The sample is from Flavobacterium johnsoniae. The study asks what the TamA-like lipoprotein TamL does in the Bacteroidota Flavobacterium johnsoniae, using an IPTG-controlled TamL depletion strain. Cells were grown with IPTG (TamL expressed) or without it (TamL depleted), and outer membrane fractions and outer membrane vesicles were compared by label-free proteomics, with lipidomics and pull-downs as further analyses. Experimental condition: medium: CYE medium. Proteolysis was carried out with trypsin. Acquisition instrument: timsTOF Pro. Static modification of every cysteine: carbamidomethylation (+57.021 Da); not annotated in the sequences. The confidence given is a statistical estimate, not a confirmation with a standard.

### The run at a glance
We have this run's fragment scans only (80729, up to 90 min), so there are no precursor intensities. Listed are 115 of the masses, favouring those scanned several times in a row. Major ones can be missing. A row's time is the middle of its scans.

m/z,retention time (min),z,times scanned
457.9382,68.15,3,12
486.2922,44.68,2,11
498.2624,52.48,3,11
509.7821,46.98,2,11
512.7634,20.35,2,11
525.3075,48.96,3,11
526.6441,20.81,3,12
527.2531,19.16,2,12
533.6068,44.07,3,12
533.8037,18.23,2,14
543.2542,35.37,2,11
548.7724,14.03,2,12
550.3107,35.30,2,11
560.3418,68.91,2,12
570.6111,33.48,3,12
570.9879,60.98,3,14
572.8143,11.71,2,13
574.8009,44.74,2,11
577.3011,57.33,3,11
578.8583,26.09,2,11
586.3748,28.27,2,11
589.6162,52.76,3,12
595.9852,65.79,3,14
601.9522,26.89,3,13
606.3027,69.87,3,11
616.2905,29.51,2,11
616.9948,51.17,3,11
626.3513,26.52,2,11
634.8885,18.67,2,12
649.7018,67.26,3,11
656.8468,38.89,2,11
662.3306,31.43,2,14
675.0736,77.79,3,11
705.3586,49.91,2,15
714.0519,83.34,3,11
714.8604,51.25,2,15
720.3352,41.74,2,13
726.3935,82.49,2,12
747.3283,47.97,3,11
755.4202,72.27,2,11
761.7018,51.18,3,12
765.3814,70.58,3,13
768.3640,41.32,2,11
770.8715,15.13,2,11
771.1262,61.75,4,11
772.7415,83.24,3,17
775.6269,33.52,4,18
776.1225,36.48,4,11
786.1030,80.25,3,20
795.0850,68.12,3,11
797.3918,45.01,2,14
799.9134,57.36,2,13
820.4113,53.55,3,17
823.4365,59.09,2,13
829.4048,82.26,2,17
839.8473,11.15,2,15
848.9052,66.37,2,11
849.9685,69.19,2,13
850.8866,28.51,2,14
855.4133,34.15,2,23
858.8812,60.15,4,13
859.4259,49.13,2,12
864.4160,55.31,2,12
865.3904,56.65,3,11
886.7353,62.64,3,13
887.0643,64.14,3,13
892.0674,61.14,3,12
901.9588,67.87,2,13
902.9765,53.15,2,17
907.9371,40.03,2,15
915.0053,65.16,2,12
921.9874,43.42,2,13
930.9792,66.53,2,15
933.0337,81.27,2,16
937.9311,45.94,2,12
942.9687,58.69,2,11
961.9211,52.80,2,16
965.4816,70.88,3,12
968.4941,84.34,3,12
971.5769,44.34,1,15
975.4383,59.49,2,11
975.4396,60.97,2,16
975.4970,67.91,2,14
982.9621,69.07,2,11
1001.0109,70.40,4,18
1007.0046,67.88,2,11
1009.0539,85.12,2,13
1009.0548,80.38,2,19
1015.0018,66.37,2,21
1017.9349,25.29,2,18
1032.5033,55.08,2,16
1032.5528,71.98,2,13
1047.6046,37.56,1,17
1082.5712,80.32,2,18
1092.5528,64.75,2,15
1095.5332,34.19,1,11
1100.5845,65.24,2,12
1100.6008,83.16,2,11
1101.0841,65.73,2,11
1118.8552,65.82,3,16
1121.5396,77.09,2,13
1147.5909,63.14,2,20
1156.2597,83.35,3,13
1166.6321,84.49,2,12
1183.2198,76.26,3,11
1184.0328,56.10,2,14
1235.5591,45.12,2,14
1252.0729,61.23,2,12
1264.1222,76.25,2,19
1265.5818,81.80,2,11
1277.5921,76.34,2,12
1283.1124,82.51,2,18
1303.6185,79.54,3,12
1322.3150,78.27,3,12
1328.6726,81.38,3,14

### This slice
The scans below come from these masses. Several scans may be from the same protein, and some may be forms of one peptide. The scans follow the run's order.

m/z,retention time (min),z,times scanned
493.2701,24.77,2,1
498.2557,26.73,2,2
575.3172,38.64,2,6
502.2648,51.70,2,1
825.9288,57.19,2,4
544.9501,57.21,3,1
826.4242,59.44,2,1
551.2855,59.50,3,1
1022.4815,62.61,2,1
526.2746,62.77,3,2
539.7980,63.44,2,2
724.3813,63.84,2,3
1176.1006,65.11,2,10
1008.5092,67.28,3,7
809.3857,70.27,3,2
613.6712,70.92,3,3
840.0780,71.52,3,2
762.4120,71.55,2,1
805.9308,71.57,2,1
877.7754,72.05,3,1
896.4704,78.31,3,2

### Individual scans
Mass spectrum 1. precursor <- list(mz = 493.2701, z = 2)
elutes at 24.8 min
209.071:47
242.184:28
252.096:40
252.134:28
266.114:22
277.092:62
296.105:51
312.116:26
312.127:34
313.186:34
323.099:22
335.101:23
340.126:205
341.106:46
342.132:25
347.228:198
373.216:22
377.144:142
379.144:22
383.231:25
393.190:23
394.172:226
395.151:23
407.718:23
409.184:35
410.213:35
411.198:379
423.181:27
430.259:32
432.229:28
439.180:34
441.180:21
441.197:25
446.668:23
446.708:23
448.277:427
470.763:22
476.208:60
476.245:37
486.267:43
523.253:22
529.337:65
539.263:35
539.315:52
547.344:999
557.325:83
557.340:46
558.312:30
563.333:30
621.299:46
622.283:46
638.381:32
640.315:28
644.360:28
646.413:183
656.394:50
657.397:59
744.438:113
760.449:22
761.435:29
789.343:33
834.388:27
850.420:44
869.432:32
Matches:
* (-18.01)-ENNVVTSLK, probability 75%
Source protein: TonB-linked outer membrane protein, SusC/RagA family (SAMN05444388_101374, A0A1M5GE35), if the peptide is right
Ion assignments:
209.071:47 = none
242.184:28 = y2-H2O
252.096:40 = none
252.134:28 = none
266.114:22 = none
277.092:62 = none
296.105:51 = none
312.116:26 = none
312.127:34 = a3
313.186:34 = int. NVV
323.099:22 = b3-NH3
335.101:23 = none
340.126:205 = b3
341.106:46 = none
342.132:25 = none
347.228:198 = y3
373.216:22 = none
377.144:142 = none
379.144:22 = none
383.231:25 = none
393.190:23 = none
394.172:226 = none
395.151:23 = none
407.718:23 = none
409.184:35 = none
410.213:35 = none
411.198:379 = none
423.181:27 = none
430.259:32 = none
432.229:28 = none
439.180:34 = none
441.180:21 = none
441.197:25 = none
446.668:23 = none
446.708:23 = none
448.277:427 = y4
470.763:22 = none
476.208:60 = none
476.245:37 = none
486.267:43 = none
523.253:22 = none
529.337:65 = y5-H2O
539.263:35 = none
539.315:52 = none
547.344:999 = y5
557.325:83 = none
557.340:46 = none
558.312:30 = none
563.333:30 = none
621.299:46 = b6-H2O
622.283:46 = b6-NH3
638.381:32 = none
640.315:28 = none
644.360:28 = none
646.413:183 = y6
656.394:50 = none
657.397:59 = none
744.438:113 = none
760.449:22 = y7
761.435:29 = none
789.343:33 = none
834.388:27 = none
850.420:44 = none
869.432:32 = none

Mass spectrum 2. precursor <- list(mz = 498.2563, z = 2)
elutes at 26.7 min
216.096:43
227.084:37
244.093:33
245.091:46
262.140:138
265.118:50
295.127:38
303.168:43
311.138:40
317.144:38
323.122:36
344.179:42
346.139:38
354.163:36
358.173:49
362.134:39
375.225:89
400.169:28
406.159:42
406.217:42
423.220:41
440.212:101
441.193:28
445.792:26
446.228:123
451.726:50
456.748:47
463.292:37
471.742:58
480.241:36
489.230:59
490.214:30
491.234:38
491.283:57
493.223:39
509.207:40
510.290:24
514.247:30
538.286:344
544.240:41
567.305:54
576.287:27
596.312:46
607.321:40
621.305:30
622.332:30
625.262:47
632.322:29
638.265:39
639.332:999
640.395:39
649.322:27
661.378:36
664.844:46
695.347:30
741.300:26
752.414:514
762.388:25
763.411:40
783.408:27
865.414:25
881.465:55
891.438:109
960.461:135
Matches:
* NEITYIDK, probability 99%
Source protein: TonB-linked outer membrane protein, SusC/RagA family (SAMN05444388_101374, A0A1M5GE35)
Ion assignments:
216.096:43 = a2
227.084:37 = none
244.093:33 = b2
245.091:46 = none
262.140:138 = y2
265.118:50 = int. TY
295.127:38 = none
303.168:43 = none
311.138:40 = none
317.144:38 = none
323.122:36 = none
344.179:42 = int. EIT
346.139:38 = none
354.163:36 = none
358.173:49 = none
362.134:39 = none
375.225:89 = y3
400.169:28 = none
406.159:42 = none
406.217:42 = none
423.220:41 = none
440.212:101 = b4-H2O
441.193:28 = b4-NH3
445.792:26 = none
446.228:123 = none
451.726:50 = none
456.748:47 = none
463.292:37 = none
471.742:58 = none
480.241:36 = none
489.230:59 = none
490.214:30 = none
491.234:38 = none
491.283:57 = int. ITYI
493.223:39 = none
509.207:40 = none
510.290:24 = none
514.247:30 = none
538.286:344 = y4
544.240:41 = none
567.305:54 = none
576.287:27 = none
596.312:46 = none
607.321:40 = none
621.305:30 = none
622.332:30 = none
625.262:47 = none
632.322:29 = none
638.265:39 = none
639.332:999 = y5
640.395:39 = none
649.322:27 = none
661.378:36 = none
664.844:46 = none
695.347:30 = none
741.300:26 = none
752.414:514 = y6
762.388:25 = none
763.411:40 = none
783.408:27 = none
865.414:25 = none
881.465:55 = y7
891.438:109 = none
960.461:135 = none

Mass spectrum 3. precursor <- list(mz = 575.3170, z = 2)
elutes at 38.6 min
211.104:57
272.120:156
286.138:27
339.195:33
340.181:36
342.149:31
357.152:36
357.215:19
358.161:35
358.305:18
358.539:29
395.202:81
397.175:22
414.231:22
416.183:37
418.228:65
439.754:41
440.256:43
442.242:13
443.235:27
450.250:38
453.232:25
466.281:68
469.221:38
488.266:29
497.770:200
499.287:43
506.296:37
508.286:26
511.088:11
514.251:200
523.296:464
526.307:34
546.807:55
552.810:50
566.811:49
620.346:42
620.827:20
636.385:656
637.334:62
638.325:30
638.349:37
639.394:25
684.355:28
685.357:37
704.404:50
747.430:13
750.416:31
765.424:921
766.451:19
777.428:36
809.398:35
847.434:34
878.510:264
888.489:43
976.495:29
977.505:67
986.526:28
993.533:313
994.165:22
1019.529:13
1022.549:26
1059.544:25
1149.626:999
Matches:
* GVDIELGYRK, probability 99%
Source protein: TonB-linked outer membrane protein, SusC/RagA family (SAMN05444388_101374, A0A1M5GE35)
Ion assignments:
211.104:57 = none
272.120:156 = b3
286.138:27 = none
339.195:33 = none
340.181:36 = none
342.149:31 = none
357.152:36 = none
357.215:19 = none
358.161:35 = int. DIE
358.305:18 = none
358.539:29 = none
395.202:81 = none
397.175:22 = none
414.231:22 = none
416.183:37 = none
418.228:65 = none
439.754:41 = y7²⁺
440.256:43 = y7²⁺ iso1
442.242:13 = none
443.235:27 = none
450.250:38 = none
453.232:25 = none
466.281:68 = y3
469.221:38 = none
488.266:29 = y8-H2O²⁺
497.770:200 = none
499.287:43 = none
506.296:37 = none
508.286:26 = none
511.088:11 = none
514.251:200 = b5
523.296:464 = y4
526.307:34 = none
546.807:55 = y9²⁺
552.810:50 = none
566.811:49 = parent-NH3²⁺
620.346:42 = none
620.827:20 = none
636.385:656 = y5
637.334:62 = none
638.325:30 = none
638.349:37 = none
639.394:25 = none
684.355:28 = b7
685.357:37 = none
704.404:50 = none
747.430:13 = none
750.416:31 = none
765.424:921 = y6
766.451:19 = none
777.428:36 = none
809.398:35 = none
847.434:34 = b8
878.510:264 = y7
888.489:43 = none
976.495:29 = y8-NH3
977.505:67 = none
986.526:28 = none
993.533:313 = y8
994.165:22 = none
1019.529:13 = none
1022.549:26 = none
1059.544:25 = none
1149.626:999 = parent

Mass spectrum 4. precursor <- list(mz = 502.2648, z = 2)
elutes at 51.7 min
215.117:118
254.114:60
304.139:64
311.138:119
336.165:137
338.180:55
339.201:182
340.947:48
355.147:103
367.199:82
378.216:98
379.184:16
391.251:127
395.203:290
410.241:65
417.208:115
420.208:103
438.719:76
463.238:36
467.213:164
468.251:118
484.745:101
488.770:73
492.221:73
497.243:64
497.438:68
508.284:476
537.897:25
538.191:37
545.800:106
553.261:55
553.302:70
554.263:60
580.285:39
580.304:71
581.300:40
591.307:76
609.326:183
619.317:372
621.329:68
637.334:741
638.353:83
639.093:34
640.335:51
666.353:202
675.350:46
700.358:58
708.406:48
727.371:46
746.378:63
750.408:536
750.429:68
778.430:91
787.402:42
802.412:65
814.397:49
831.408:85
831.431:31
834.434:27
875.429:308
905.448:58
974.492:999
Matches:
* GVD(-18.01)IELGYR, probability 80%
Source protein: TonB-linked outer membrane protein, SusC/RagA family (SAMN05444388_101374, A0A1M5GE35), if the peptide is right
Ion assignments:
215.117:118 = none
254.114:60 = b3
304.139:64 = none
311.138:119 = none
336.165:137 = none
338.180:55 = y2
339.201:182 = a4
340.947:48 = none
355.147:103 = none
367.199:82 = b4
378.216:98 = none
379.184:16 = none
391.251:127 = none
395.203:290 = y3
410.241:65 = none
417.208:115 = none
420.208:103 = none
438.719:76 = none
463.238:36 = none
467.213:164 = none
468.251:118 = none
484.745:101 = none
488.770:73 = none
492.221:73 = none
497.243:64 = none
497.438:68 = none
508.284:476 = y4
537.897:25 = none
538.191:37 = none
545.800:106 = none
553.261:55 = none
553.302:70 = none
554.263:60 = none
580.285:39 = none
580.304:71 = none
581.300:40 = none
591.307:76 = b6-H2O
609.326:183 = b6
619.317:372 = y5-H2O
621.329:68 = none
637.334:741 = y5
638.353:83 = a7
639.093:34 = none
640.335:51 = none
666.353:202 = b7
675.350:46 = none
700.358:58 = none
708.406:48 = none
727.371:46 = none
746.378:63 = none
750.408:536 = y6
750.429:68 = none
778.430:91 = none
787.402:42 = none
802.412:65 = none
814.397:49 = none
831.408:85 = none
831.431:31 = none
834.434:27 = none
875.429:308 = none
905.448:58 = none
974.492:999 = none

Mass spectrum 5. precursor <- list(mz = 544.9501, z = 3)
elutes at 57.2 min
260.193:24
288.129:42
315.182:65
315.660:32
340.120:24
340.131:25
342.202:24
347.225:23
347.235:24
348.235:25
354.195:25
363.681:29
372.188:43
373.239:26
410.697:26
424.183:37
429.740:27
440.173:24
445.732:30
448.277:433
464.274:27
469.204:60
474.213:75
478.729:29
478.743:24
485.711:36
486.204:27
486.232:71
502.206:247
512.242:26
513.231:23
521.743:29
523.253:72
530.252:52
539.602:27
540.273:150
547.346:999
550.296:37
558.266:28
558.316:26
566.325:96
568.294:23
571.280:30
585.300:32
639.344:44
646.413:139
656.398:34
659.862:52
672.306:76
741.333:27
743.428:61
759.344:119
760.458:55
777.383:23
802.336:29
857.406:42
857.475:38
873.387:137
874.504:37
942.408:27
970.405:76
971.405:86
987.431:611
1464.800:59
Matches:
* (-18.01)-EGFWKENNVVTSLK, probability 75%
Source protein: TonB-linked outer membrane protein, SusC/RagA family (SAMN05444388_101374, A0A1M5GE35), if the peptide is right
Ion assignments:
260.193:24 = y2
288.129:42 = a3
315.182:65 = int. WK
315.660:32 = b5²⁺
340.120:24 = none
340.131:25 = none
342.202:24 = none
347.225:23 = y3
347.235:24 = none
348.235:25 = none
354.195:25 = none
363.681:29 = none
372.188:43 = int. KEN
373.239:26 = none
410.697:26 = none
424.183:37 = none
429.740:27 = none
440.173:24 = none
445.732:30 = none
448.277:433 = y4
464.274:27 = none
469.204:60 = none
474.213:75 = a4
478.729:29 = none
478.743:24 = none
485.711:36 = b8-NH3²⁺
486.204:27 = none
486.232:71 = int. KENN
502.206:247 = b4
512.242:26 = none
513.231:23 = none
521.743:29 = none
523.253:72 = none
530.252:52 = none
539.602:27 = none
540.273:150 = none
547.346:999 = y5
550.296:37 = none
558.266:28 = int. WKEN
558.316:26 = none
566.325:96 = y10²⁺
568.294:23 = none
571.280:30 = none
585.300:32 = none
639.344:44 = none
646.413:139 = y6
656.398:34 = none
659.862:52 = none
672.306:76 = none
741.333:27 = b6-H2O
743.428:61 = y7-NH3
759.344:119 = b6
760.458:55 = y7
777.383:23 = none
802.336:29 = none
857.406:42 = none
857.475:38 = y8-NH3
873.387:137 = b7
874.504:37 = y8
942.408:27 = none
970.405:76 = b8-NH3
971.405:86 = b8-NH3 iso1
987.431:611 = b8
1464.800:59 = y12

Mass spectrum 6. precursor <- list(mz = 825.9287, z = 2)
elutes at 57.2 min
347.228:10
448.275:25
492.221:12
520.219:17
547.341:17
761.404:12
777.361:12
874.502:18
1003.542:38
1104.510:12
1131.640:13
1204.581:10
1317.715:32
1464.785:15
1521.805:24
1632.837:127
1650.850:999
Matches:
* EGFWKENNVVTSLK, probability 99%
Source protein: TonB-linked outer membrane protein, SusC/RagA family (SAMN05444388_101374, A0A1M5GE35)
Ion assignments:
347.228:10 = y3
448.275:25 = y4
492.221:12 = a4
520.219:17 = b4
547.341:17 = y5
761.404:12 = y13²⁺
777.361:12 = b6
874.502:18 = y8
1003.542:38 = y9
1104.510:12 = b9
1131.640:13 = y10
1204.581:10 = none
1317.715:32 = y11
1464.785:15 = y12
1521.805:24 = y13
1632.837:127 = none
1650.850:999 = parent

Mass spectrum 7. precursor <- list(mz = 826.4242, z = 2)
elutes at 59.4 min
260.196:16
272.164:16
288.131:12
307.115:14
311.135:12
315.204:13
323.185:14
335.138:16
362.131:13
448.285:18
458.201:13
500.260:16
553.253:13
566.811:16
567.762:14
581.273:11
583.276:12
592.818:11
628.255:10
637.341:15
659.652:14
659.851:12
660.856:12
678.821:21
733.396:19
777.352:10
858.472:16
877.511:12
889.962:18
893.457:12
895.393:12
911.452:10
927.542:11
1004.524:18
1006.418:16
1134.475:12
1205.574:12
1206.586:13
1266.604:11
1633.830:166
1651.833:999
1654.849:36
Matches:
* EGFWKENN(+0.98)VVTSLK, probability 55%
* EGFWKEN(+0.98)NVVTSLK, probability 35%
Source protein: TonB-linked outer membrane protein, SusC/RagA family (SAMN05444388_101374, A0A1M5GE35)
Ion assignments, assuming the first:
260.196:16 = y2
272.164:16 = none
288.131:12 = none
307.115:14 = none
311.135:12 = none
315.204:13 = none
323.185:14 = none
335.138:16 = none
362.131:13 = none
448.285:18 = none
458.201:13 = none
500.260:16 = none
553.253:13 = b9²⁺
566.811:16 = y10²⁺
567.762:14 = none
581.273:11 = none
583.276:12 = none
592.818:11 = none
628.255:10 = none
637.341:15 = none
659.652:14 = none
659.851:12 = y11²⁺
660.856:12 = none
678.821:21 = none
733.396:19 = none
777.352:10 = b6
858.472:16 = none
877.511:12 = none
889.962:18 = none
893.457:12 = none
895.393:12 = none
911.452:10 = none
927.542:11 = none
1004.524:18 = y9
1006.418:16 = b8
1134.475:12 = none
1205.574:12 = none
1206.586:13 = none
1266.604:11 = none
1633.830:166 = none
1651.833:999 = parent
1654.849:36 = none

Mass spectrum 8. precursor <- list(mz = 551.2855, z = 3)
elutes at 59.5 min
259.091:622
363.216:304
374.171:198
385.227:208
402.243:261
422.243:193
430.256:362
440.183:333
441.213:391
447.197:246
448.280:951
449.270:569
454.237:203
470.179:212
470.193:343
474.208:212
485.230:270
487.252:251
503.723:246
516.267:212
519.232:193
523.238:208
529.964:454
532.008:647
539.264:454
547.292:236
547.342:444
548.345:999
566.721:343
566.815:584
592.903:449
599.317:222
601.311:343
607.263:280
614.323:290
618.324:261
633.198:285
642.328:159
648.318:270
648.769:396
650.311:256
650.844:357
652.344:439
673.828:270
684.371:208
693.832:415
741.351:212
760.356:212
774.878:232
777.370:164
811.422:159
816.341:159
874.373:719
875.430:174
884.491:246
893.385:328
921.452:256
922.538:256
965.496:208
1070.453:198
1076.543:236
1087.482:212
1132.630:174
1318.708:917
Against scan 6, this peptide measures about 0.99 Da heavier. Shared peaks include scan 6's b6, y4 and y5. Shifted by that mass: scan 6's y10 to 1132.630, y11 to 1318.708.
Matches:
* EGFWKEN(+0.98)NVVTSLK, probability 70%
* EGFWKENN(+0.98)VVTSLK, probability 25%
Source protein: TonB-linked outer membrane protein, SusC/RagA family (SAMN05444388_101374, A0A1M5GE35)
Ion assignments, assuming the first:
259.091:622 = none
363.216:304 = none
374.171:198 = none
385.227:208 = none
402.243:261 = none
422.243:193 = none
430.256:362 = none
440.183:333 = none
441.213:391 = none
447.197:246 = none
448.280:951 = y4
449.270:569 = none
454.237:203 = none
470.179:212 = none
470.193:343 = none
474.208:212 = none
485.230:270 = none
487.252:251 = none
503.723:246 = b8²⁺
516.267:212 = none
519.232:193 = none
523.238:208 = none
529.964:454 = none
532.008:647 = none
539.264:454 = none
547.292:236 = none
547.342:444 = y5
548.345:999 = none
566.721:343 = none
566.815:584 = y10²⁺
592.903:449 = none
599.317:222 = none
601.311:343 = none
607.263:280 = none
614.323:290 = none
618.324:261 = none
633.198:285 = none
642.328:159 = none
648.318:270 = b5
648.769:396 = none
650.311:256 = none
650.844:357 = y11-H2O²⁺
652.344:439 = none
673.828:270 = none
684.371:208 = none
693.832:415 = none
741.351:212 = none
760.356:212 = none
774.878:232 = none
777.370:164 = b6
811.422:159 = none
816.341:159 = none
874.373:719 = b7-H2O
875.430:174 = none
884.491:246 = none
893.385:328 = none
921.452:256 = none
922.538:256 = none
965.496:208 = none
1070.453:198 = none
1076.543:236 = none
1087.482:212 = b9-H2O
1132.630:174 = y10
1318.708:917 = y11

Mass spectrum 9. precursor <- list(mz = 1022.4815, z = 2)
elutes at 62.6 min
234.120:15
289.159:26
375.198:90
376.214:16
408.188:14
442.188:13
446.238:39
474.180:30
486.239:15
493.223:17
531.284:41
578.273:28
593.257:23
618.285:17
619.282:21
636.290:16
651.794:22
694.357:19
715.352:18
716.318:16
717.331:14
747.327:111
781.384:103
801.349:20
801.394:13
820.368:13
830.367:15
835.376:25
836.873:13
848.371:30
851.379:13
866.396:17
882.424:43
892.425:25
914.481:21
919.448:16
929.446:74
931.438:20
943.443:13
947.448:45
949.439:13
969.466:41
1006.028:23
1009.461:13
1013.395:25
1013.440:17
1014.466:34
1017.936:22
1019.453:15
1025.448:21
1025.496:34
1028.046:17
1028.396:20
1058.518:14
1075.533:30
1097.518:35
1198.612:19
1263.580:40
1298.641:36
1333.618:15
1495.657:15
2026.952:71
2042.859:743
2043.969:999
Matches:
* NFIAGDETVQSTSYEINR, probability 99%
Source protein: TonB-linked outer membrane protein, SusC/RagA family (SAMN05444388_101374, A0A1M5GE35)
Ion assignments:
234.120:15 = a2
289.159:26 = y2
375.198:90 = b3
376.214:16 = none
408.188:14 = none
442.188:13 = none
446.238:39 = b4
474.180:30 = none
486.239:15 = b5-NH3
493.223:17 = none
531.284:41 = y4
578.273:28 = none
593.257:23 = none
618.285:17 = b6
619.282:21 = none
636.290:16 = none
651.794:22 = none
694.357:19 = y5
715.352:18 = none
716.318:16 = none
717.331:14 = none
747.327:111 = b7
781.384:103 = y6
801.349:20 = none
801.394:13 = none
820.368:13 = none
830.367:15 = b8-H2O
835.376:25 = y15²⁺
836.873:13 = none
848.371:30 = b8
851.379:13 = none
866.396:17 = none
882.424:43 = y7
892.425:25 = none
914.481:21 = none
919.448:16 = a9
929.446:74 = b9-H2O
931.438:20 = none
943.443:13 = none
947.448:45 = b9
949.439:13 = none
969.466:41 = y8
1006.028:23 = none
1009.461:13 = none
1013.395:25 = none
1013.440:17 = none
1014.466:34 = none
1017.936:22 = none
1019.453:15 = none
1025.448:21 = none
1025.496:34 = none
1028.046:17 = none
1028.396:20 = none
1058.518:14 = none
1075.533:30 = none
1097.518:35 = y9
1198.612:19 = none
1263.580:40 = b12
1298.641:36 = none
1333.618:15 = none
1495.657:15 = b14-H2O
2026.952:71 = none
2042.859:743 = none
2043.969:999 = none

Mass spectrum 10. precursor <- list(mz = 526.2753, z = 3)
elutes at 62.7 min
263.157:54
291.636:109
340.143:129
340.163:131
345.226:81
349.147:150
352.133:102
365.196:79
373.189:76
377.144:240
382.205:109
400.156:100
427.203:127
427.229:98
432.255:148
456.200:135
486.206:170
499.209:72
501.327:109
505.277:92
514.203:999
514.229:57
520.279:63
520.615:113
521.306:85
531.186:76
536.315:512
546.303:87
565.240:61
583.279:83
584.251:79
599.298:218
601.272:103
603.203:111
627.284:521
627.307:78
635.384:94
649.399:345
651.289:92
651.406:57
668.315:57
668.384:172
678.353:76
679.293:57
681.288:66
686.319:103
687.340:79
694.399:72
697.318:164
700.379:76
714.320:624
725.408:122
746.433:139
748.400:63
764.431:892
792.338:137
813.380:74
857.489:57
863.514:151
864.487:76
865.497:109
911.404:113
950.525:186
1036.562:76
Matches:
* HDFNLSVDLFNKK, probability 99%
Source protein: TonB-linked outer membrane protein, SusC/RagA family (SAMN05444388_101374, A0A1M5GE35)
Ion assignments:
263.157:54 = none
291.636:109 = none
340.143:129 = none
340.163:131 = none
345.226:81 = none
349.147:150 = b6-NH3²⁺
352.133:102 = none
365.196:79 = none
373.189:76 = none
377.144:240 = int. DFN
382.205:109 = none
400.156:100 = b3
427.203:127 = none
427.229:98 = none
432.255:148 = y7²⁺
456.200:135 = b8-NH3²⁺
486.206:170 = a4
499.209:72 = none
501.327:109 = none
505.277:92 = none
514.203:999 = b4
514.229:57 = none
520.279:63 = parent-H2O³⁺
520.615:113 = parent-H2O³⁺ iso1
521.306:85 = none
531.186:76 = none
536.315:512 = y4
546.303:87 = none
565.240:61 = none
583.279:83 = none
584.251:79 = none
599.298:218 = none
601.272:103 = none
603.203:111 = none
627.284:521 = b5
627.307:78 = none
635.384:94 = none
649.399:345 = y5
651.289:92 = none
651.406:57 = none
668.315:57 = none
668.384:172 = none
678.353:76 = none
679.293:57 = none
681.288:66 = none
686.319:103 = a6
687.340:79 = none
694.399:72 = none
697.318:164 = none
700.379:76 = none
714.320:624 = b6
725.408:122 = none
746.433:139 = y6-H2O
748.400:63 = none
764.431:892 = y6
792.338:137 = none
813.380:74 = b7
857.489:57 = none
863.514:151 = y7
864.487:76 = none
865.497:109 = none
911.404:113 = b8-NH3
950.525:186 = y8
1036.562:76 = none

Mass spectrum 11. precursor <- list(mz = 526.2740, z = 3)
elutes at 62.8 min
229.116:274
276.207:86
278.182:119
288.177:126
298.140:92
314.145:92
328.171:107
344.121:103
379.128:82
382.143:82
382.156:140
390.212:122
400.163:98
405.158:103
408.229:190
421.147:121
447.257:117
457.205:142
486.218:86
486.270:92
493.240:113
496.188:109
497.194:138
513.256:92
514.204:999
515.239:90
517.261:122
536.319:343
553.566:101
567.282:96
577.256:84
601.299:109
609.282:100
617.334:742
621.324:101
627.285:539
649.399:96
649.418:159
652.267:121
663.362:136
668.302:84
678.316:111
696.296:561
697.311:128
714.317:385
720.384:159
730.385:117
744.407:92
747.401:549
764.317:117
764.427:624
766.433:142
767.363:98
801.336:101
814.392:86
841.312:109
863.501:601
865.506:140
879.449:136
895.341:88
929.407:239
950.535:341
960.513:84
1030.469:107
The same precursor as scan 10 and at about the same time. Recurring here: scan 10's b4, b5, b6, y4, y5, y6, y7 and y8.
Matches:
* HDFNLSVDLFNKK, probability 99%
Source protein: TonB-linked outer membrane protein, SusC/RagA family (SAMN05444388_101374, A0A1M5GE35)
Ion assignments:
229.116:274 = int. DL
276.207:86 = none
278.182:119 = none
288.177:126 = none
298.140:92 = none
314.145:92 = b5²⁺
328.171:107 = none
344.121:103 = none
379.128:82 = none
382.143:82 = none
382.156:140 = b3-H2O
390.212:122 = int. FNK
400.163:98 = b3
405.158:103 = none
408.229:190 = none
421.147:121 = none
447.257:117 = none
457.205:142 = none
486.218:86 = none
486.270:92 = none
493.240:113 = none
496.188:109 = b4-H2O
497.194:138 = none
513.256:92 = none
514.204:999 = b4
515.239:90 = none
517.261:122 = none
536.319:343 = y4
553.566:101 = none
567.282:96 = none
577.256:84 = none
601.299:109 = none
609.282:100 = b5-H2O
617.334:742 = none
621.324:101 = none
627.285:539 = b5
649.399:96 = y5
649.418:159 = none
652.267:121 = none
663.362:136 = none
668.302:84 = none
678.316:111 = none
696.296:561 = b6-H2O
697.311:128 = none
714.317:385 = b6
720.384:159 = y12²⁺
730.385:117 = none
744.407:92 = none
747.401:549 = y6-NH3
764.317:117 = none
764.427:624 = y6
766.433:142 = none
767.363:98 = none
801.336:101 = none
814.392:86 = none
841.312:109 = none
863.501:601 = y7
865.506:140 = none
879.449:136 = none
895.341:88 = none
929.407:239 = none
950.535:341 = y8
960.513:84 = none
1030.469:107 = none

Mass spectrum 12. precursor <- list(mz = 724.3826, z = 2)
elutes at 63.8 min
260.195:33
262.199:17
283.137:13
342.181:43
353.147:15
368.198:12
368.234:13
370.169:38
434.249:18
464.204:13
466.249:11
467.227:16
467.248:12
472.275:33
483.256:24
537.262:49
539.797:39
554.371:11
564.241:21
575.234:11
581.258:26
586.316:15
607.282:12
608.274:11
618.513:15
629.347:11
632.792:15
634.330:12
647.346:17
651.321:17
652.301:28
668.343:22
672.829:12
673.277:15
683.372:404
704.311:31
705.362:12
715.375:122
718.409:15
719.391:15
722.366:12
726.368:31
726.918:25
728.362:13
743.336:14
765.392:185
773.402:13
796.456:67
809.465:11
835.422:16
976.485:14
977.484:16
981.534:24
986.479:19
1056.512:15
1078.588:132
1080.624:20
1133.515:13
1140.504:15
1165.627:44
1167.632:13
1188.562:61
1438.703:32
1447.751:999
Matches:
* PGQSPNAIPNPDLK, probability 99%
Source protein: TonB-linked outer membrane protein, SusC/RagA family (SAMN05444388_101374, A0A1M5GE35)
Ion assignments:
260.195:33 = y2
262.199:17 = none
283.137:13 = b3
342.181:43 = none
353.147:15 = b4-NH3
368.198:12 = none
368.234:13 = none
370.169:38 = b4
434.249:18 = y8²⁺
464.204:13 = none
466.249:11 = none
467.227:16 = b5
467.248:12 = none
472.275:33 = y4
483.256:24 = none
537.262:49 = int. PNPDL
539.797:39 = y10²⁺
554.371:11 = none
564.241:21 = b6-NH3
575.234:11 = none
581.258:26 = b6
586.316:15 = y5
607.282:12 = none
608.274:11 = none
618.513:15 = none
629.347:11 = none
632.792:15 = none
634.330:12 = none
647.346:17 = y12²⁺
651.321:17 = none
652.301:28 = b7
668.343:22 = none
672.829:12 = none
673.277:15 = none
683.372:404 = y6
704.311:31 = none
705.362:12 = none
715.375:122 = parent-H2O²⁺
718.409:15 = none
719.391:15 = none
722.366:12 = none
726.368:31 = none
726.918:25 = none
728.362:13 = none
743.336:14 = none
765.392:185 = b8
773.402:13 = none
796.456:67 = y7
809.465:11 = none
835.422:16 = none
976.485:14 = b10
977.484:16 = b10 iso1
981.534:24 = y9
986.479:19 = none
1056.512:15 = b11-NH3
1078.588:132 = y10
1080.624:20 = none
1133.515:13 = none
1140.504:15 = none
1165.627:44 = y11
1167.632:13 = none
1188.562:61 = b12
1438.703:32 = none
1447.751:999 = parent

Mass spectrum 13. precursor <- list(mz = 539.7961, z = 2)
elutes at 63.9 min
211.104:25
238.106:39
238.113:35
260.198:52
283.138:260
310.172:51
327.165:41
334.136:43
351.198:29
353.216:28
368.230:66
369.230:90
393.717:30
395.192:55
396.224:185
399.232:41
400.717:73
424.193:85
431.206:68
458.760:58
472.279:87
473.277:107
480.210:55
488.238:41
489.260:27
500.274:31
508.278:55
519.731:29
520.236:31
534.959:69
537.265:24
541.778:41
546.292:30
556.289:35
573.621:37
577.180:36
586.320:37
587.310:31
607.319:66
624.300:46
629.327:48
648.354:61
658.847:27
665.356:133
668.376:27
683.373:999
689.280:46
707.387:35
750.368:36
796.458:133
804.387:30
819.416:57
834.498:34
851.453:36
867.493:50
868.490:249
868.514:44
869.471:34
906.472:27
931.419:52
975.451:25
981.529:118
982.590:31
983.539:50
Relative to scan 12, the neutral mass is about 369.17 Da lighter. The peaks in common include scan 12's y2, y4, y5, y6, y7 and y9. Moved by the same mass: scan 12's b8 to 396.224 (b4 here), b10 to 607.319 (b6 here).
Matches:
* PNAIPNPDLK, probability 99%
Source protein: TonB-linked outer membrane protein, SusC/RagA family (SAMN05444388_101374, A0A1M5GE35)
Ion assignments:
211.104:25 = none
238.106:39 = none
238.113:35 = none
260.198:52 = y2
283.138:260 = b3
310.172:51 = none
327.165:41 = none
334.136:43 = none
351.198:29 = none
353.216:28 = none
368.230:66 = a4
369.230:90 = none
393.717:30 = none
395.192:55 = none
396.224:185 = b4
399.232:41 = none
400.717:73 = none
424.193:85 = none
431.206:68 = none
458.760:58 = none
472.279:87 = y4
473.277:107 = none
480.210:55 = none
488.238:41 = none
489.260:27 = none
500.274:31 = none
508.278:55 = none
519.731:29 = none
520.236:31 = none
534.959:69 = none
537.265:24 = int. PNPDL
541.778:41 = none
546.292:30 = none
556.289:35 = none
573.621:37 = none
577.180:36 = none
586.320:37 = y5
587.310:31 = none
607.319:66 = b6
624.300:46 = none
629.327:48 = none
648.354:61 = none
658.847:27 = none
665.356:133 = y6-H2O
668.376:27 = none
683.373:999 = y6
689.280:46 = none
707.387:35 = none
750.368:36 = none
796.458:133 = y7
804.387:30 = none
819.416:57 = none
834.498:34 = none
851.453:36 = none
867.493:50 = y8
868.490:249 = none
868.514:44 = none
869.471:34 = none
906.472:27 = none
931.419:52 = none
975.451:25 = none
981.529:118 = y9
982.590:31 = none
983.539:50 = none

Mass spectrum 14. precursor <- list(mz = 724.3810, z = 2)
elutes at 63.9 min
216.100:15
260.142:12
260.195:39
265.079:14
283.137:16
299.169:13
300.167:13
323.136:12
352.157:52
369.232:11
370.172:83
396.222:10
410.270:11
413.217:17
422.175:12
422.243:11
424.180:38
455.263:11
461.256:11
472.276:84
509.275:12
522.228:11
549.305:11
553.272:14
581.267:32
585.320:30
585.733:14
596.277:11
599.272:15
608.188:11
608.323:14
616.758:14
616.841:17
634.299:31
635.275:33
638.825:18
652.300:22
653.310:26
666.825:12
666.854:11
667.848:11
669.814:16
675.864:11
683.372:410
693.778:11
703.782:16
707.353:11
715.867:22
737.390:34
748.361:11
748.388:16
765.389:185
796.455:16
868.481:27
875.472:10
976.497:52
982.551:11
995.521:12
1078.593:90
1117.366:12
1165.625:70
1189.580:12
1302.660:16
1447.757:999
Same precursor as scan 12 and at about the same time. The peaks in common include scan 12's b8, b10, y2, y4, y6, y7, y10 and y11.
Matches:
* PGQSPNAIPNPDLK, probability 99%
Source protein: TonB-linked outer membrane protein, SusC/RagA family (SAMN05444388_101374, A0A1M5GE35)
Ion assignments:
216.100:15 = none
260.142:12 = none
260.195:39 = y2
265.079:14 = none
283.137:16 = b3
299.169:13 = int. NAI
300.167:13 = none
323.136:12 = none
352.157:52 = b4-H2O
369.232:11 = none
370.172:83 = b4
396.222:10 = int. PNAI
410.270:11 = none
413.217:17 = none
422.175:12 = none
422.243:11 = int. IPNP
424.180:38 = int. PNPD
455.263:11 = none
461.256:11 = none
472.276:84 = y4
509.275:12 = none
522.228:11 = none
549.305:11 = none
553.272:14 = a6
581.267:32 = b6
585.320:30 = none
585.733:14 = none
596.277:11 = none
599.272:15 = none
608.188:11 = none
608.323:14 = none
616.758:14 = none
616.841:17 = none
634.299:31 = b7-H2O
635.275:33 = b7-NH3
638.825:18 = y12-NH3²⁺
652.300:22 = b7
653.310:26 = none
666.825:12 = none
666.854:11 = y13-H2O²⁺
667.848:11 = none
669.814:16 = none
675.864:11 = y13²⁺
683.372:410 = y6
693.778:11 = none
703.782:16 = none
707.353:11 = none
715.867:22 = parent-NH3²⁺
737.390:34 = a8
748.361:11 = b8-NH3
748.388:16 = none
765.389:185 = b8
796.455:16 = y7
868.481:27 = none
875.472:10 = none
976.497:52 = b10
982.551:11 = none
995.521:12 = none
1078.593:90 = y10
1117.366:12 = none
1165.625:70 = y11
1189.580:12 = none
1302.660:16 = none
1447.757:999 = parent

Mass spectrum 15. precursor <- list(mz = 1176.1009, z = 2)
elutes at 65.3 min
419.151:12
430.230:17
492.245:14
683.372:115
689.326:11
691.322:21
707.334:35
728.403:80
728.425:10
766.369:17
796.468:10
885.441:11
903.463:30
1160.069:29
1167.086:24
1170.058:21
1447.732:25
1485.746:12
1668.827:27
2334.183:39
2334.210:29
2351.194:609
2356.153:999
Matches:
* NYTIGGTPVPGQSPN(+0.98)AIPNPDLK, probability 20%
* NYTIGGTPVPGQSPNAIPNPDLK picked at isotope +1, probability 20%
* NYTIGGTPVPGQ(+0.98)SPNAIPNPDLK, probability 15%
Source protein: TonB-linked outer membrane protein, SusC/RagA family (SAMN05444388_101374, A0A1M5GE35), if the peptide is right
Ion assignments, assuming the first:
419.151:12 = none
430.230:17 = none
492.245:14 = b4
683.372:115 = y6
689.326:11 = b7-H2O
691.322:21 = none
707.334:35 = b7
728.403:80 = none
728.425:10 = none
766.369:17 = none
796.468:10 = y7
885.441:11 = b9-H2O
903.463:30 = b9
1160.069:29 = none
1167.086:24 = parent-H2O²⁺
1170.058:21 = none
1447.732:25 = none
1485.746:12 = none
1668.827:27 = b17
2334.183:39 = none
2334.210:29 = none
2351.194:609 = parent
2356.153:999 = none

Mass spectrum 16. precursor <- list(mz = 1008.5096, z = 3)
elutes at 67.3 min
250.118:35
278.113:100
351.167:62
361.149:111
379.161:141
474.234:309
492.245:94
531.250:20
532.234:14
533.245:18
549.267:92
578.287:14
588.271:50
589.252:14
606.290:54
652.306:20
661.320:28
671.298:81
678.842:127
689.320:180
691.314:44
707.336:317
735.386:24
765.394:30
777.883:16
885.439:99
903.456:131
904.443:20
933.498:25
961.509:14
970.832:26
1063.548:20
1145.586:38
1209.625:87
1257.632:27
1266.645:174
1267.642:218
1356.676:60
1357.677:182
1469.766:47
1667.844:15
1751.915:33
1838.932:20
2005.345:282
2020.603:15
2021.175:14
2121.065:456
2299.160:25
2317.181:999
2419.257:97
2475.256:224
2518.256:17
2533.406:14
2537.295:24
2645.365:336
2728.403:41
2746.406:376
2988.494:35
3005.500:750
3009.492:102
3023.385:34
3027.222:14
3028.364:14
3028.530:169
Matches:
* NYTIGGTPVPGQSPNAIPNPDLKWEETK, probability 99%
Source protein: TonB-linked outer membrane protein, SusC/RagA family (SAMN05444388_101374, A0A1M5GE35)
Ion assignments:
250.118:35 = a2
278.113:100 = b2
351.167:62 = a3
361.149:111 = b3-H2O
379.161:141 = b3
474.234:309 = b4-H2O
492.245:94 = b4
531.250:20 = none
532.234:14 = none
533.245:18 = none
549.267:92 = b5
578.287:14 = none
588.271:50 = none
589.252:14 = none
606.290:54 = b6
652.306:20 = none
661.320:28 = none
671.298:81 = none
678.842:127 = y11²⁺
689.320:180 = b7-H2O
691.314:44 = none
707.336:317 = b7
735.386:24 = y12²⁺
765.394:30 = none
777.883:16 = none
885.439:99 = b9-H2O
903.456:131 = b9
904.443:20 = none
933.498:25 = y7
961.509:14 = none
970.832:26 = none
1063.548:20 = none
1145.586:38 = y9
1209.625:87 = y22²⁺
1257.632:27 = y24-H2O²⁺
1266.645:174 = y24²⁺
1267.642:218 = none
1356.676:60 = y11
1357.677:182 = none
1469.766:47 = y12
1667.844:15 = b17
1751.915:33 = y15
1838.932:20 = y16
2005.345:282 = none
2020.603:15 = none
2021.175:14 = none
2121.065:456 = y19
2299.160:25 = y21-H2O
2317.181:999 = y21
2419.257:97 = none
2475.256:224 = y23
2518.256:17 = b24
2533.406:14 = none
2537.295:24 = none
2645.365:336 = y25
2728.403:41 = y26-H2O
2746.406:376 = y26
2988.494:35 = none
3005.500:750 = none
3009.492:102 = none
3023.385:34 = none
3027.222:14 = none
3028.364:14 = none
3028.530:169 = none

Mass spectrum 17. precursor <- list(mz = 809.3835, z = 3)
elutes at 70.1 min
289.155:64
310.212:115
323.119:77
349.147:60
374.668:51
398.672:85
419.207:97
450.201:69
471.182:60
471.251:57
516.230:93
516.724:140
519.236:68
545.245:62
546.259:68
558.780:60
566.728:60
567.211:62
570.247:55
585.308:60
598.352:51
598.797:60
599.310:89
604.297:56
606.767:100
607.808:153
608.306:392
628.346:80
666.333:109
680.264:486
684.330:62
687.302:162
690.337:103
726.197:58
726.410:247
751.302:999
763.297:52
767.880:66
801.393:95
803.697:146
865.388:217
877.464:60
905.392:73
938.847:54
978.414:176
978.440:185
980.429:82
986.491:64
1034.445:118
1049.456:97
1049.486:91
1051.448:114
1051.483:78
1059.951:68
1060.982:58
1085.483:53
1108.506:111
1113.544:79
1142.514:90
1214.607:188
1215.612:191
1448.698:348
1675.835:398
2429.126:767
Matches:
* VPIPGYVGASGDTYANLADM(+15.99)ENR, probability 90%
Source protein: TonB-linked outer membrane protein, SusC/RagA family (SAMN05444388_101374, A0A1M5GE35)
Ion assignments:
289.155:64 = none
310.212:115 = b3
323.119:77 = none
349.147:60 = int. YAN
374.668:51 = none
398.672:85 = none
419.207:97 = none
450.201:69 = none
471.182:60 = none
471.251:57 = none
516.230:93 = y9-H2O²⁺
516.724:140 = y9-NH3²⁺
519.236:68 = none
545.245:62 = none
546.259:68 = none
558.780:60 = none
566.728:60 = none
567.211:62 = none
570.247:55 = none
585.308:60 = none
598.352:51 = none
598.797:60 = none
599.310:89 = none
604.297:56 = none
606.767:100 = y10²⁺
607.808:153 = none
608.306:392 = none
628.346:80 = none
666.333:109 = none
680.264:486 = y5
684.330:62 = none
687.302:162 = y6-CH4SO
690.337:103 = none
726.197:58 = none
726.410:247 = b7
751.302:999 = y6
763.297:52 = none
767.880:66 = none
801.393:95 = none
803.697:146 = parent-NH3³⁺
865.388:217 = none
877.464:60 = none
905.392:73 = none
938.847:54 = none
978.414:176 = none
978.440:185 = y8
980.429:82 = none
986.491:64 = none
1034.445:118 = none
1049.456:97 = y9
1049.486:91 = none
1051.448:114 = none
1051.483:78 = none
1059.951:68 = none
1060.982:58 = none
1085.483:53 = none
1108.506:111 = none
1113.544:79 = b12
1142.514:90 = none
1214.607:188 = b13
1215.612:191 = b13 iso1
1448.698:348 = b15
1675.835:398 = b17
2429.126:767 = none

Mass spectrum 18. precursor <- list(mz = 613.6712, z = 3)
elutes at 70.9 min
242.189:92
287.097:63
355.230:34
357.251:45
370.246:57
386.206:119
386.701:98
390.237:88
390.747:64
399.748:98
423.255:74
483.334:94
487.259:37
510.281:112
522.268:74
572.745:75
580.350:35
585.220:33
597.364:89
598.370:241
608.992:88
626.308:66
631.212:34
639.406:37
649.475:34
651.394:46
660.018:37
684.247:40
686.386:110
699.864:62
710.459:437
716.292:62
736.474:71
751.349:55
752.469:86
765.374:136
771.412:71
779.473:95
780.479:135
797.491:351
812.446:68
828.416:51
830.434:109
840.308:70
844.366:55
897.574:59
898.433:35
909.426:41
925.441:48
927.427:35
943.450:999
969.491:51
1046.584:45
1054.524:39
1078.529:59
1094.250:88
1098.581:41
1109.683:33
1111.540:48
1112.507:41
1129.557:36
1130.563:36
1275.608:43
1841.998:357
Matches:
* KIGALNLSVN(+0.98)GNFSYIK, probability 90%
Source protein: TonB-linked outer membrane protein, SusC/RagA family (SAMN05444388_101374, A0A1M5GE35)
Ion assignments:
242.189:92 = b2
287.097:63 = int. N(+0.98)GN
355.230:34 = none
357.251:45 = none
370.246:57 = b4
386.206:119 = y6²⁺
386.701:98 = none
390.237:88 = b8-H2O²⁺
390.747:64 = none
399.748:98 = none
423.255:74 = y3
483.334:94 = b5
487.259:37 = none
510.281:112 = none
522.268:74 = none
572.745:75 = none
580.350:35 = b6-NH3
585.220:33 = none
597.364:89 = b6
598.370:241 = none
608.992:88 = none
626.308:66 = none
631.212:34 = none
639.406:37 = none
649.475:34 = none
651.394:46 = none
660.018:37 = none
684.247:40 = none
686.386:110 = none
699.864:62 = b14-H2O²⁺
710.459:437 = b7
716.292:62 = none
736.474:71 = none
751.349:55 = none
752.469:86 = none
765.374:136 = none
771.412:71 = y6
779.473:95 = b8-H2O
780.479:135 = none
797.491:351 = b8
812.446:68 = none
828.416:51 = y7
830.434:109 = none
840.308:70 = none
844.366:55 = none
897.574:59 = none
898.433:35 = none
909.426:41 = none
925.441:48 = y8-H2O
927.427:35 = none
943.450:999 = y8
969.491:51 = none
1046.584:45 = none
1054.524:39 = none
1078.529:59 = none
1094.250:88 = none
1098.581:41 = none
1109.683:33 = none
1111.540:48 = y10-H2O
1112.507:41 = y10-NH3
1129.557:36 = y10
1130.563:36 = y10 iso1
1275.608:43 = none
1841.998:357 = none

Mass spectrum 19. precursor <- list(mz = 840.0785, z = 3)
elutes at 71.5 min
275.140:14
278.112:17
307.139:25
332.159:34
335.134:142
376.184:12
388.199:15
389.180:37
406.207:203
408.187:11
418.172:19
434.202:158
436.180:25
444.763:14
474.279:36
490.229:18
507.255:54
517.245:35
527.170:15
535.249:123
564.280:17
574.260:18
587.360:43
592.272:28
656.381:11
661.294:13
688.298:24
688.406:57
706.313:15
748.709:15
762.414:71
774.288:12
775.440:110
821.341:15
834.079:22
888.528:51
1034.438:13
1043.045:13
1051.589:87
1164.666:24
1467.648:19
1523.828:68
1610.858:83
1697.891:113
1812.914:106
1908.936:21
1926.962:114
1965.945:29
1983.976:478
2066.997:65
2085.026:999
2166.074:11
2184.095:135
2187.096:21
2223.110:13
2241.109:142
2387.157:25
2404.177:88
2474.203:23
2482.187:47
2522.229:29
Matches:
* GGYGVTGNDSSPDFLYLSTIGNKR, probability 99%
Source protein: TonB-linked outer membrane protein, SusC/RagA family (SAMN05444388_101374, A0A1M5GE35)
Ion assignments:
275.140:14 = none
278.112:17 = b3
307.139:25 = a4
332.159:34 = none
335.134:142 = b4
376.184:12 = int. DFL
388.199:15 = none
389.180:37 = none
406.207:203 = a5
408.187:11 = none
418.172:19 = none
434.202:158 = b5
436.180:25 = none
444.763:14 = y8²⁺
474.279:36 = y4
490.229:18 = none
507.255:54 = a6
517.245:35 = b6-H2O
527.170:15 = none
535.249:123 = b6
564.280:17 = a7
574.260:18 = b7-H2O
587.360:43 = y5
592.272:28 = b7
656.381:11 = y11²⁺
661.294:13 = none
688.298:24 = b8-H2O
688.406:57 = y6
706.313:15 = b8
748.709:15 = none
762.414:71 = y13²⁺
774.288:12 = none
775.440:110 = y7
821.341:15 = b9
834.079:22 = parent-H2O³⁺
888.528:51 = y8
1034.438:13 = none
1043.045:13 = none
1051.589:87 = y9
1164.666:24 = y10
1467.648:19 = b15
1523.828:68 = y13
1610.858:83 = y14
1697.891:113 = y15
1812.914:106 = y16
1908.936:21 = y17-H2O
1926.962:114 = y17
1965.945:29 = y18-H2O
1983.976:478 = y18
2066.997:65 = y19-H2O
2085.026:999 = y19
2166.074:11 = y20-H2O
2184.095:135 = y20
2187.096:21 = none
2223.110:13 = y21-H2O
2241.109:142 = y21
2387.157:25 = y22-NH3
2404.177:88 = y22
2474.203:23 = none
2482.187:47 = none
2522.229:29 = none

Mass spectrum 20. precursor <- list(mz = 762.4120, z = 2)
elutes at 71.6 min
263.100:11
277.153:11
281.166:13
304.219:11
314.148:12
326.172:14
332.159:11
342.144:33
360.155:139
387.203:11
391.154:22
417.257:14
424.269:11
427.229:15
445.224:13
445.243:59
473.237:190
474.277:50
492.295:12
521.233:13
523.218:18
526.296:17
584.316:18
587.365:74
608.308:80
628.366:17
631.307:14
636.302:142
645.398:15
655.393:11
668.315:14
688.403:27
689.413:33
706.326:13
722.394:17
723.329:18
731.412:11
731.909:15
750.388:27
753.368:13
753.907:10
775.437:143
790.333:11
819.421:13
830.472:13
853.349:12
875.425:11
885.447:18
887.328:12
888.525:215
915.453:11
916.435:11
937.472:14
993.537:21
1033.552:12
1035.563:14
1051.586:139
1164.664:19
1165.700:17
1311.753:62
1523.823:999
Relative to scan 19, the neutral mass is about 994.40 Da lighter. The peaks in common include scan 19's y4, y5, y6, y7, y8, y9 and y10. Moved by the same mass: scan 19's b15 to 473.237 (b4 here).
Matches:
* PDFLYLSTIGNKR, probability 99%
Source protein: TonB-linked outer membrane protein, SusC/RagA family (SAMN05444388_101374, A0A1M5GE35)
Ion assignments:
263.100:11 = int. DF
277.153:11 = int. LY
281.166:13 = none
304.219:11 = none
314.148:12 = none
326.172:14 = none
332.159:11 = a3
342.144:33 = b3-H2O
360.155:139 = b3
387.203:11 = none
391.154:22 = none
417.257:14 = y3
424.269:11 = none
427.229:15 = none
445.224:13 = none
445.243:59 = a4
473.237:190 = b4
474.277:50 = y4
492.295:12 = none
521.233:13 = none
523.218:18 = none
526.296:17 = y9²⁺
584.316:18 = none
587.365:74 = y5
608.308:80 = a5
628.366:17 = none
631.307:14 = none
636.302:142 = b5
645.398:15 = none
655.393:11 = none
668.315:14 = none
688.403:27 = y6
689.413:33 = none
706.326:13 = none
722.394:17 = none
723.329:18 = none
731.412:11 = none
731.909:15 = none
750.388:27 = none
753.368:13 = none
753.907:10 = parent-NH3²⁺
775.437:143 = y7
790.333:11 = none
819.421:13 = none
830.472:13 = none
853.349:12 = none
875.425:11 = none
885.447:18 = none
887.328:12 = none
888.525:215 = y8
915.453:11 = none
916.435:11 = none
937.472:14 = b8
993.537:21 = none
1033.552:12 = none
1035.563:14 = none
1051.586:139 = y9
1164.664:19 = y10
1165.700:17 = none
1311.753:62 = y11
1523.823:999 = parent

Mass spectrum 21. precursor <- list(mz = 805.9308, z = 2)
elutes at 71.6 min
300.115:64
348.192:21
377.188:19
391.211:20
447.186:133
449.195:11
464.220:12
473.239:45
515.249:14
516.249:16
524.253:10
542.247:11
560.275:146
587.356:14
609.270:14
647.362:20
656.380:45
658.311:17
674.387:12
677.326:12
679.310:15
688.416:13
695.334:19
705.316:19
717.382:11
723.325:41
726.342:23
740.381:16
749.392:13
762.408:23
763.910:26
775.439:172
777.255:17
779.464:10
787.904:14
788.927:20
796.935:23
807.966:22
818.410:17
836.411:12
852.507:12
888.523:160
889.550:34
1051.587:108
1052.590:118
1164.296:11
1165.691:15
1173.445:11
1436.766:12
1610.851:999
Relative to scan 20, this peptide measures about 87.04 Da heavier. Recurring here: that scan's y5, y6, y7, y8 and y9. Moved by the same mass: scan 20's b3 to 447.186 (b4 here), b4 to 560.275 (b5 here), b5 to 723.325 (b6 here).
Matches:
* SPDFLYLSTIGNKR, probability 99%
Source protein: TonB-linked outer membrane protein, SusC/RagA family (SAMN05444388_101374, A0A1M5GE35)
Ion assignments:
300.115:64 = b3
348.192:21 = none
377.188:19 = none
391.211:20 = none
447.186:133 = b4
449.195:11 = none
464.220:12 = none
473.239:45 = int. PDFL
515.249:14 = none
516.249:16 = none
524.253:10 = none
542.247:11 = none
560.275:146 = b5
587.356:14 = y5
609.270:14 = none
647.362:20 = y11-H2O²⁺
656.380:45 = y11²⁺
658.311:17 = none
674.387:12 = none
677.326:12 = none
679.310:15 = none
688.416:13 = y6
695.334:19 = a6
705.316:19 = b6-H2O
717.382:11 = none
723.325:41 = b6
726.342:23 = none
740.381:16 = none
749.392:13 = none
762.408:23 = y13²⁺
763.910:26 = none
775.439:172 = y7
777.255:17 = none
779.464:10 = none
787.904:14 = none
788.927:20 = none
796.935:23 = parent-H2O²⁺
807.966:22 = none
818.410:17 = b7-H2O
836.411:12 = b7
852.507:12 = none
888.523:160 = y8
889.550:34 = none
1051.587:108 = y9
1052.590:118 = y9 iso1
1164.296:11 = none
1165.691:15 = none
1173.445:11 = none
1436.766:12 = b13
1610.851:999 = parent

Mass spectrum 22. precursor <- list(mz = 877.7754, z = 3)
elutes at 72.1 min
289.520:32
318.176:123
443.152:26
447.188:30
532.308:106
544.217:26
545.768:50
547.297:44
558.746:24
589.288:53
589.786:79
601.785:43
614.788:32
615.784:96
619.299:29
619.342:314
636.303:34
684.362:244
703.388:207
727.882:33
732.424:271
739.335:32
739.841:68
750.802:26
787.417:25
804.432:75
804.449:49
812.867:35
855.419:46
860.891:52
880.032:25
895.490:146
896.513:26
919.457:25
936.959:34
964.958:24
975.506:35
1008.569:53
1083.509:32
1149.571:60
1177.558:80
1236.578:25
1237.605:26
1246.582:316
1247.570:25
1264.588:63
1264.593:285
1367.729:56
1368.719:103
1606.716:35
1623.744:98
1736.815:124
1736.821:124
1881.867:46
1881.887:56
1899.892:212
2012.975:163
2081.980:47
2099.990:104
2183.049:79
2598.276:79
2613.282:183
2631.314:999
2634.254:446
Matches:
* IRGGYGVTGNDSSPDFLYLSTIGNK, probability 99%
Source protein: TonB-linked outer membrane protein, SusC/RagA family (SAMN05444388_101374, A0A1M5GE35)
Ion assignments:
289.520:32 = none
318.176:123 = y3
443.152:26 = none
447.188:30 = int. SPDF
532.308:106 = y5
544.217:26 = none
545.768:50 = b11²⁺
547.297:44 = b5
558.746:24 = none
589.288:53 = b12²⁺
589.786:79 = none
601.785:43 = none
614.788:32 = none
615.784:96 = none
619.299:29 = none
619.342:314 = y6
636.303:34 = int. PDFLY
684.362:244 = y12²⁺
703.388:207 = b7
727.882:33 = y13²⁺
732.424:271 = y7
739.335:32 = none
739.841:68 = none
750.802:26 = none
787.417:25 = b8-NH3
804.432:75 = b8
804.449:49 = none
812.867:35 = none
855.419:46 = none
860.891:52 = none
880.032:25 = none
895.490:146 = y8
896.513:26 = none
919.457:25 = none
936.959:34 = none
964.958:24 = y18²⁺
975.506:35 = b10
1008.569:53 = y9
1083.509:32 = none
1149.571:60 = a12
1177.558:80 = b12
1236.578:25 = none
1237.605:26 = none
1246.582:316 = b13-H2O
1247.570:25 = b13-NH3
1264.588:63 = none
1264.593:285 = b13
1367.729:56 = y12
1368.719:103 = none
1606.716:35 = b16-NH3
1623.744:98 = b16
1736.815:124 = none
1736.821:124 = b17
1881.867:46 = b18-H2O
1881.887:56 = none
1899.892:212 = b18
2012.975:163 = b19
2081.980:47 = b20-H2O
2099.990:104 = b20
2183.049:79 = b21-H2O
2598.276:79 = none
2613.282:183 = none
2631.314:999 = parent
2634.254:446 = none

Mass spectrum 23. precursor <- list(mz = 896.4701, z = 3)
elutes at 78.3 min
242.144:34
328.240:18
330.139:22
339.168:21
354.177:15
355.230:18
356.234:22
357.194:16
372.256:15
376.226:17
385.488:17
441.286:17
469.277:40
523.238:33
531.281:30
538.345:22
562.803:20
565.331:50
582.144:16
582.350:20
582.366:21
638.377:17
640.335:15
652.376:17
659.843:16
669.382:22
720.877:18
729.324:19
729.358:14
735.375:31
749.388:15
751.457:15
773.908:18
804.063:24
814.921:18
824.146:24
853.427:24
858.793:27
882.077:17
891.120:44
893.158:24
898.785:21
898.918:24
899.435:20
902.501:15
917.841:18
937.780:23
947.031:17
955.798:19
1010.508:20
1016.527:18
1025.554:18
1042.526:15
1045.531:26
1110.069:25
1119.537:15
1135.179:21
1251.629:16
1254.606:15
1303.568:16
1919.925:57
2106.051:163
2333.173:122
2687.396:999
Matches:
* IGALNLSVN(+0.98)GNFSYIKNEITYIDK, probability 30%
* IGALNLSVNGNFSYIKN(+0.98)EITYIDK, probability 15%
* IGALNLSVNGN(+0.98)FSYIKNEITYIDK, probability 5%
Source protein: TonB-linked outer membrane protein, SusC/RagA family (SAMN05444388_101374, A0A1M5GE35), if the peptide is right
Ion assignments, assuming the first:
242.144:34 = none
328.240:18 = none
330.139:22 = none
339.168:21 = none
354.177:15 = none
355.230:18 = b4
356.234:22 = none
357.194:16 = none
372.256:15 = none
376.226:17 = none
385.488:17 = none
441.286:17 = a5
469.277:40 = b5
523.238:33 = none
531.281:30 = none
538.345:22 = none
562.803:20 = none
565.331:50 = b6-NH3
582.144:16 = none
582.350:20 = none
582.366:21 = b6
638.377:17 = none
640.335:15 = none
652.376:17 = b7-NH3
659.843:16 = none
669.382:22 = b7
720.877:18 = none
729.324:19 = none
729.358:14 = none
735.375:31 = y12-NH3²⁺
749.388:15 = none
751.457:15 = none
773.908:18 = none
804.063:24 = none
814.921:18 = none
824.146:24 = none
853.427:24 = none
858.793:27 = none
882.077:17 = none
891.120:44 = none
893.158:24 = none
898.785:21 = none
898.918:24 = none
899.435:20 = none
902.501:15 = none
917.841:18 = none
937.780:23 = none
947.031:17 = none
955.798:19 = none
1010.508:20 = none
1016.527:18 = b19-NH3²⁺
1025.554:18 = none
1042.526:15 = none
1045.531:26 = none
1110.069:25 = y19²⁺
1119.537:15 = none
1135.179:21 = none
1251.629:16 = none
1254.606:15 = none
1303.568:16 = none
1919.925:57 = y16
2106.051:163 = y18
2333.173:122 = y20
2687.396:999 = parent

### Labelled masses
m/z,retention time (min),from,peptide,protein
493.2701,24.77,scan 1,(-18.01)-ENNVVTSLK (uncertain),"TonB-linked outer membrane protein, SusC/RagA family (A0A1M5GE35), if the peptide is right"
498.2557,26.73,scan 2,NEITYIDK,"TonB-linked outer membrane protein, SusC/RagA family (A0A1M5GE35)"
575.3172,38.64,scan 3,GVDIELGYRK,"TonB-linked outer membrane protein, SusC/RagA family (A0A1M5GE35)"
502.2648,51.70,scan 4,GVD(-18.01)IELGYR (uncertain),"TonB-linked outer membrane protein, SusC/RagA family (A0A1M5GE35), if the peptide is right"
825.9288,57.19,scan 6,EGFWKENNVVTSLK,"TonB-linked outer membrane protein, SusC/RagA family (A0A1M5GE35)"
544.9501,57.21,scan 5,(-18.01)-EGFWKENNVVTSLK (uncertain),"TonB-linked outer membrane protein, SusC/RagA family (A0A1M5GE35), if the peptide is right"
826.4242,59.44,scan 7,EGFWKENN(+0.98)VVTSLK (site uncertain),"TonB-linked outer membrane protein, SusC/RagA family (A0A1M5GE35)"
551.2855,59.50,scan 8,EGFWKEN(+0.98)NVVTSLK (site uncertain),"TonB-linked outer membrane protein, SusC/RagA family (A0A1M5GE35)"
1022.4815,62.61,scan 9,NFIAGDETVQSTSYEINR,"TonB-linked outer membrane protein, SusC/RagA family (A0A1M5GE35)"
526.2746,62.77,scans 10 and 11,HDFNLSVDLFNKK,"TonB-linked outer membrane protein, SusC/RagA family (A0A1M5GE35)"
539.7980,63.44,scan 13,PNAIPNPDLK,"TonB-linked outer membrane protein, SusC/RagA family (A0A1M5GE35)"
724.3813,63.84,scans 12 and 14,PGQSPNAIPNPDLK,"TonB-linked outer membrane protein, SusC/RagA family (A0A1M5GE35)"
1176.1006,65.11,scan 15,NYTIGGTPVPGQSPN(+0.98)AIPNPDLK (only a guess),"TonB-linked outer membrane protein, SusC/RagA family (A0A1M5GE35), if the peptide is right"
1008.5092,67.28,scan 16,NYTIGGTPVPGQSPNAIPNPDLKWEETK,"TonB-linked outer membrane protein, SusC/RagA family (A0A1M5GE35)"
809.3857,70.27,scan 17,VPIPGYVGASGDTYANLADM(+15.99)ENR,"TonB-linked outer membrane protein, SusC/RagA family (A0A1M5GE35)"
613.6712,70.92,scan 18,KIGALNLSVN(+0.98)GNFSYIK,"TonB-linked outer membrane protein, SusC/RagA family (A0A1M5GE35)"
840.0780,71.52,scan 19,GGYGVTGNDSSPDFLYLSTIGNKR,"TonB-linked outer membrane protein, SusC/RagA family (A0A1M5GE35)"
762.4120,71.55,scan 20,PDFLYLSTIGNKR,"TonB-linked outer membrane protein, SusC/RagA family (A0A1M5GE35)"
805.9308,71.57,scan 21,SPDFLYLSTIGNKR,"TonB-linked outer membrane protein, SusC/RagA family (A0A1M5GE35)"
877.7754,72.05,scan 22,IRGGYGVTGNDSSPDFLYLSTIGNK,"TonB-linked outer membrane protein, SusC/RagA family (A0A1M5GE35)"
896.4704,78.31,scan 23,IGALNLSVN(+0.98)GNFSYIKNEITYIDK (only a guess),"TonB-linked outer membrane protein, SusC/RagA family (A0A1M5GE35), if the peptide is right"

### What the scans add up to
- Scans 2, 3, 6, 7, 8, 9, 10, 11, 12, 13, 14, 16, 17, 18, 19, 20, 21 and 22: 14 peptides of TonB-linked outer membrane protein, SusC/RagA family (SAMN05444388_101374, A0A1M5GE35). These scans cover residues 639-706, 718-730, 738-795 and 798-815 of its 1049 residues. Scans 1, 4, 5, 15 and 23 may belong here too.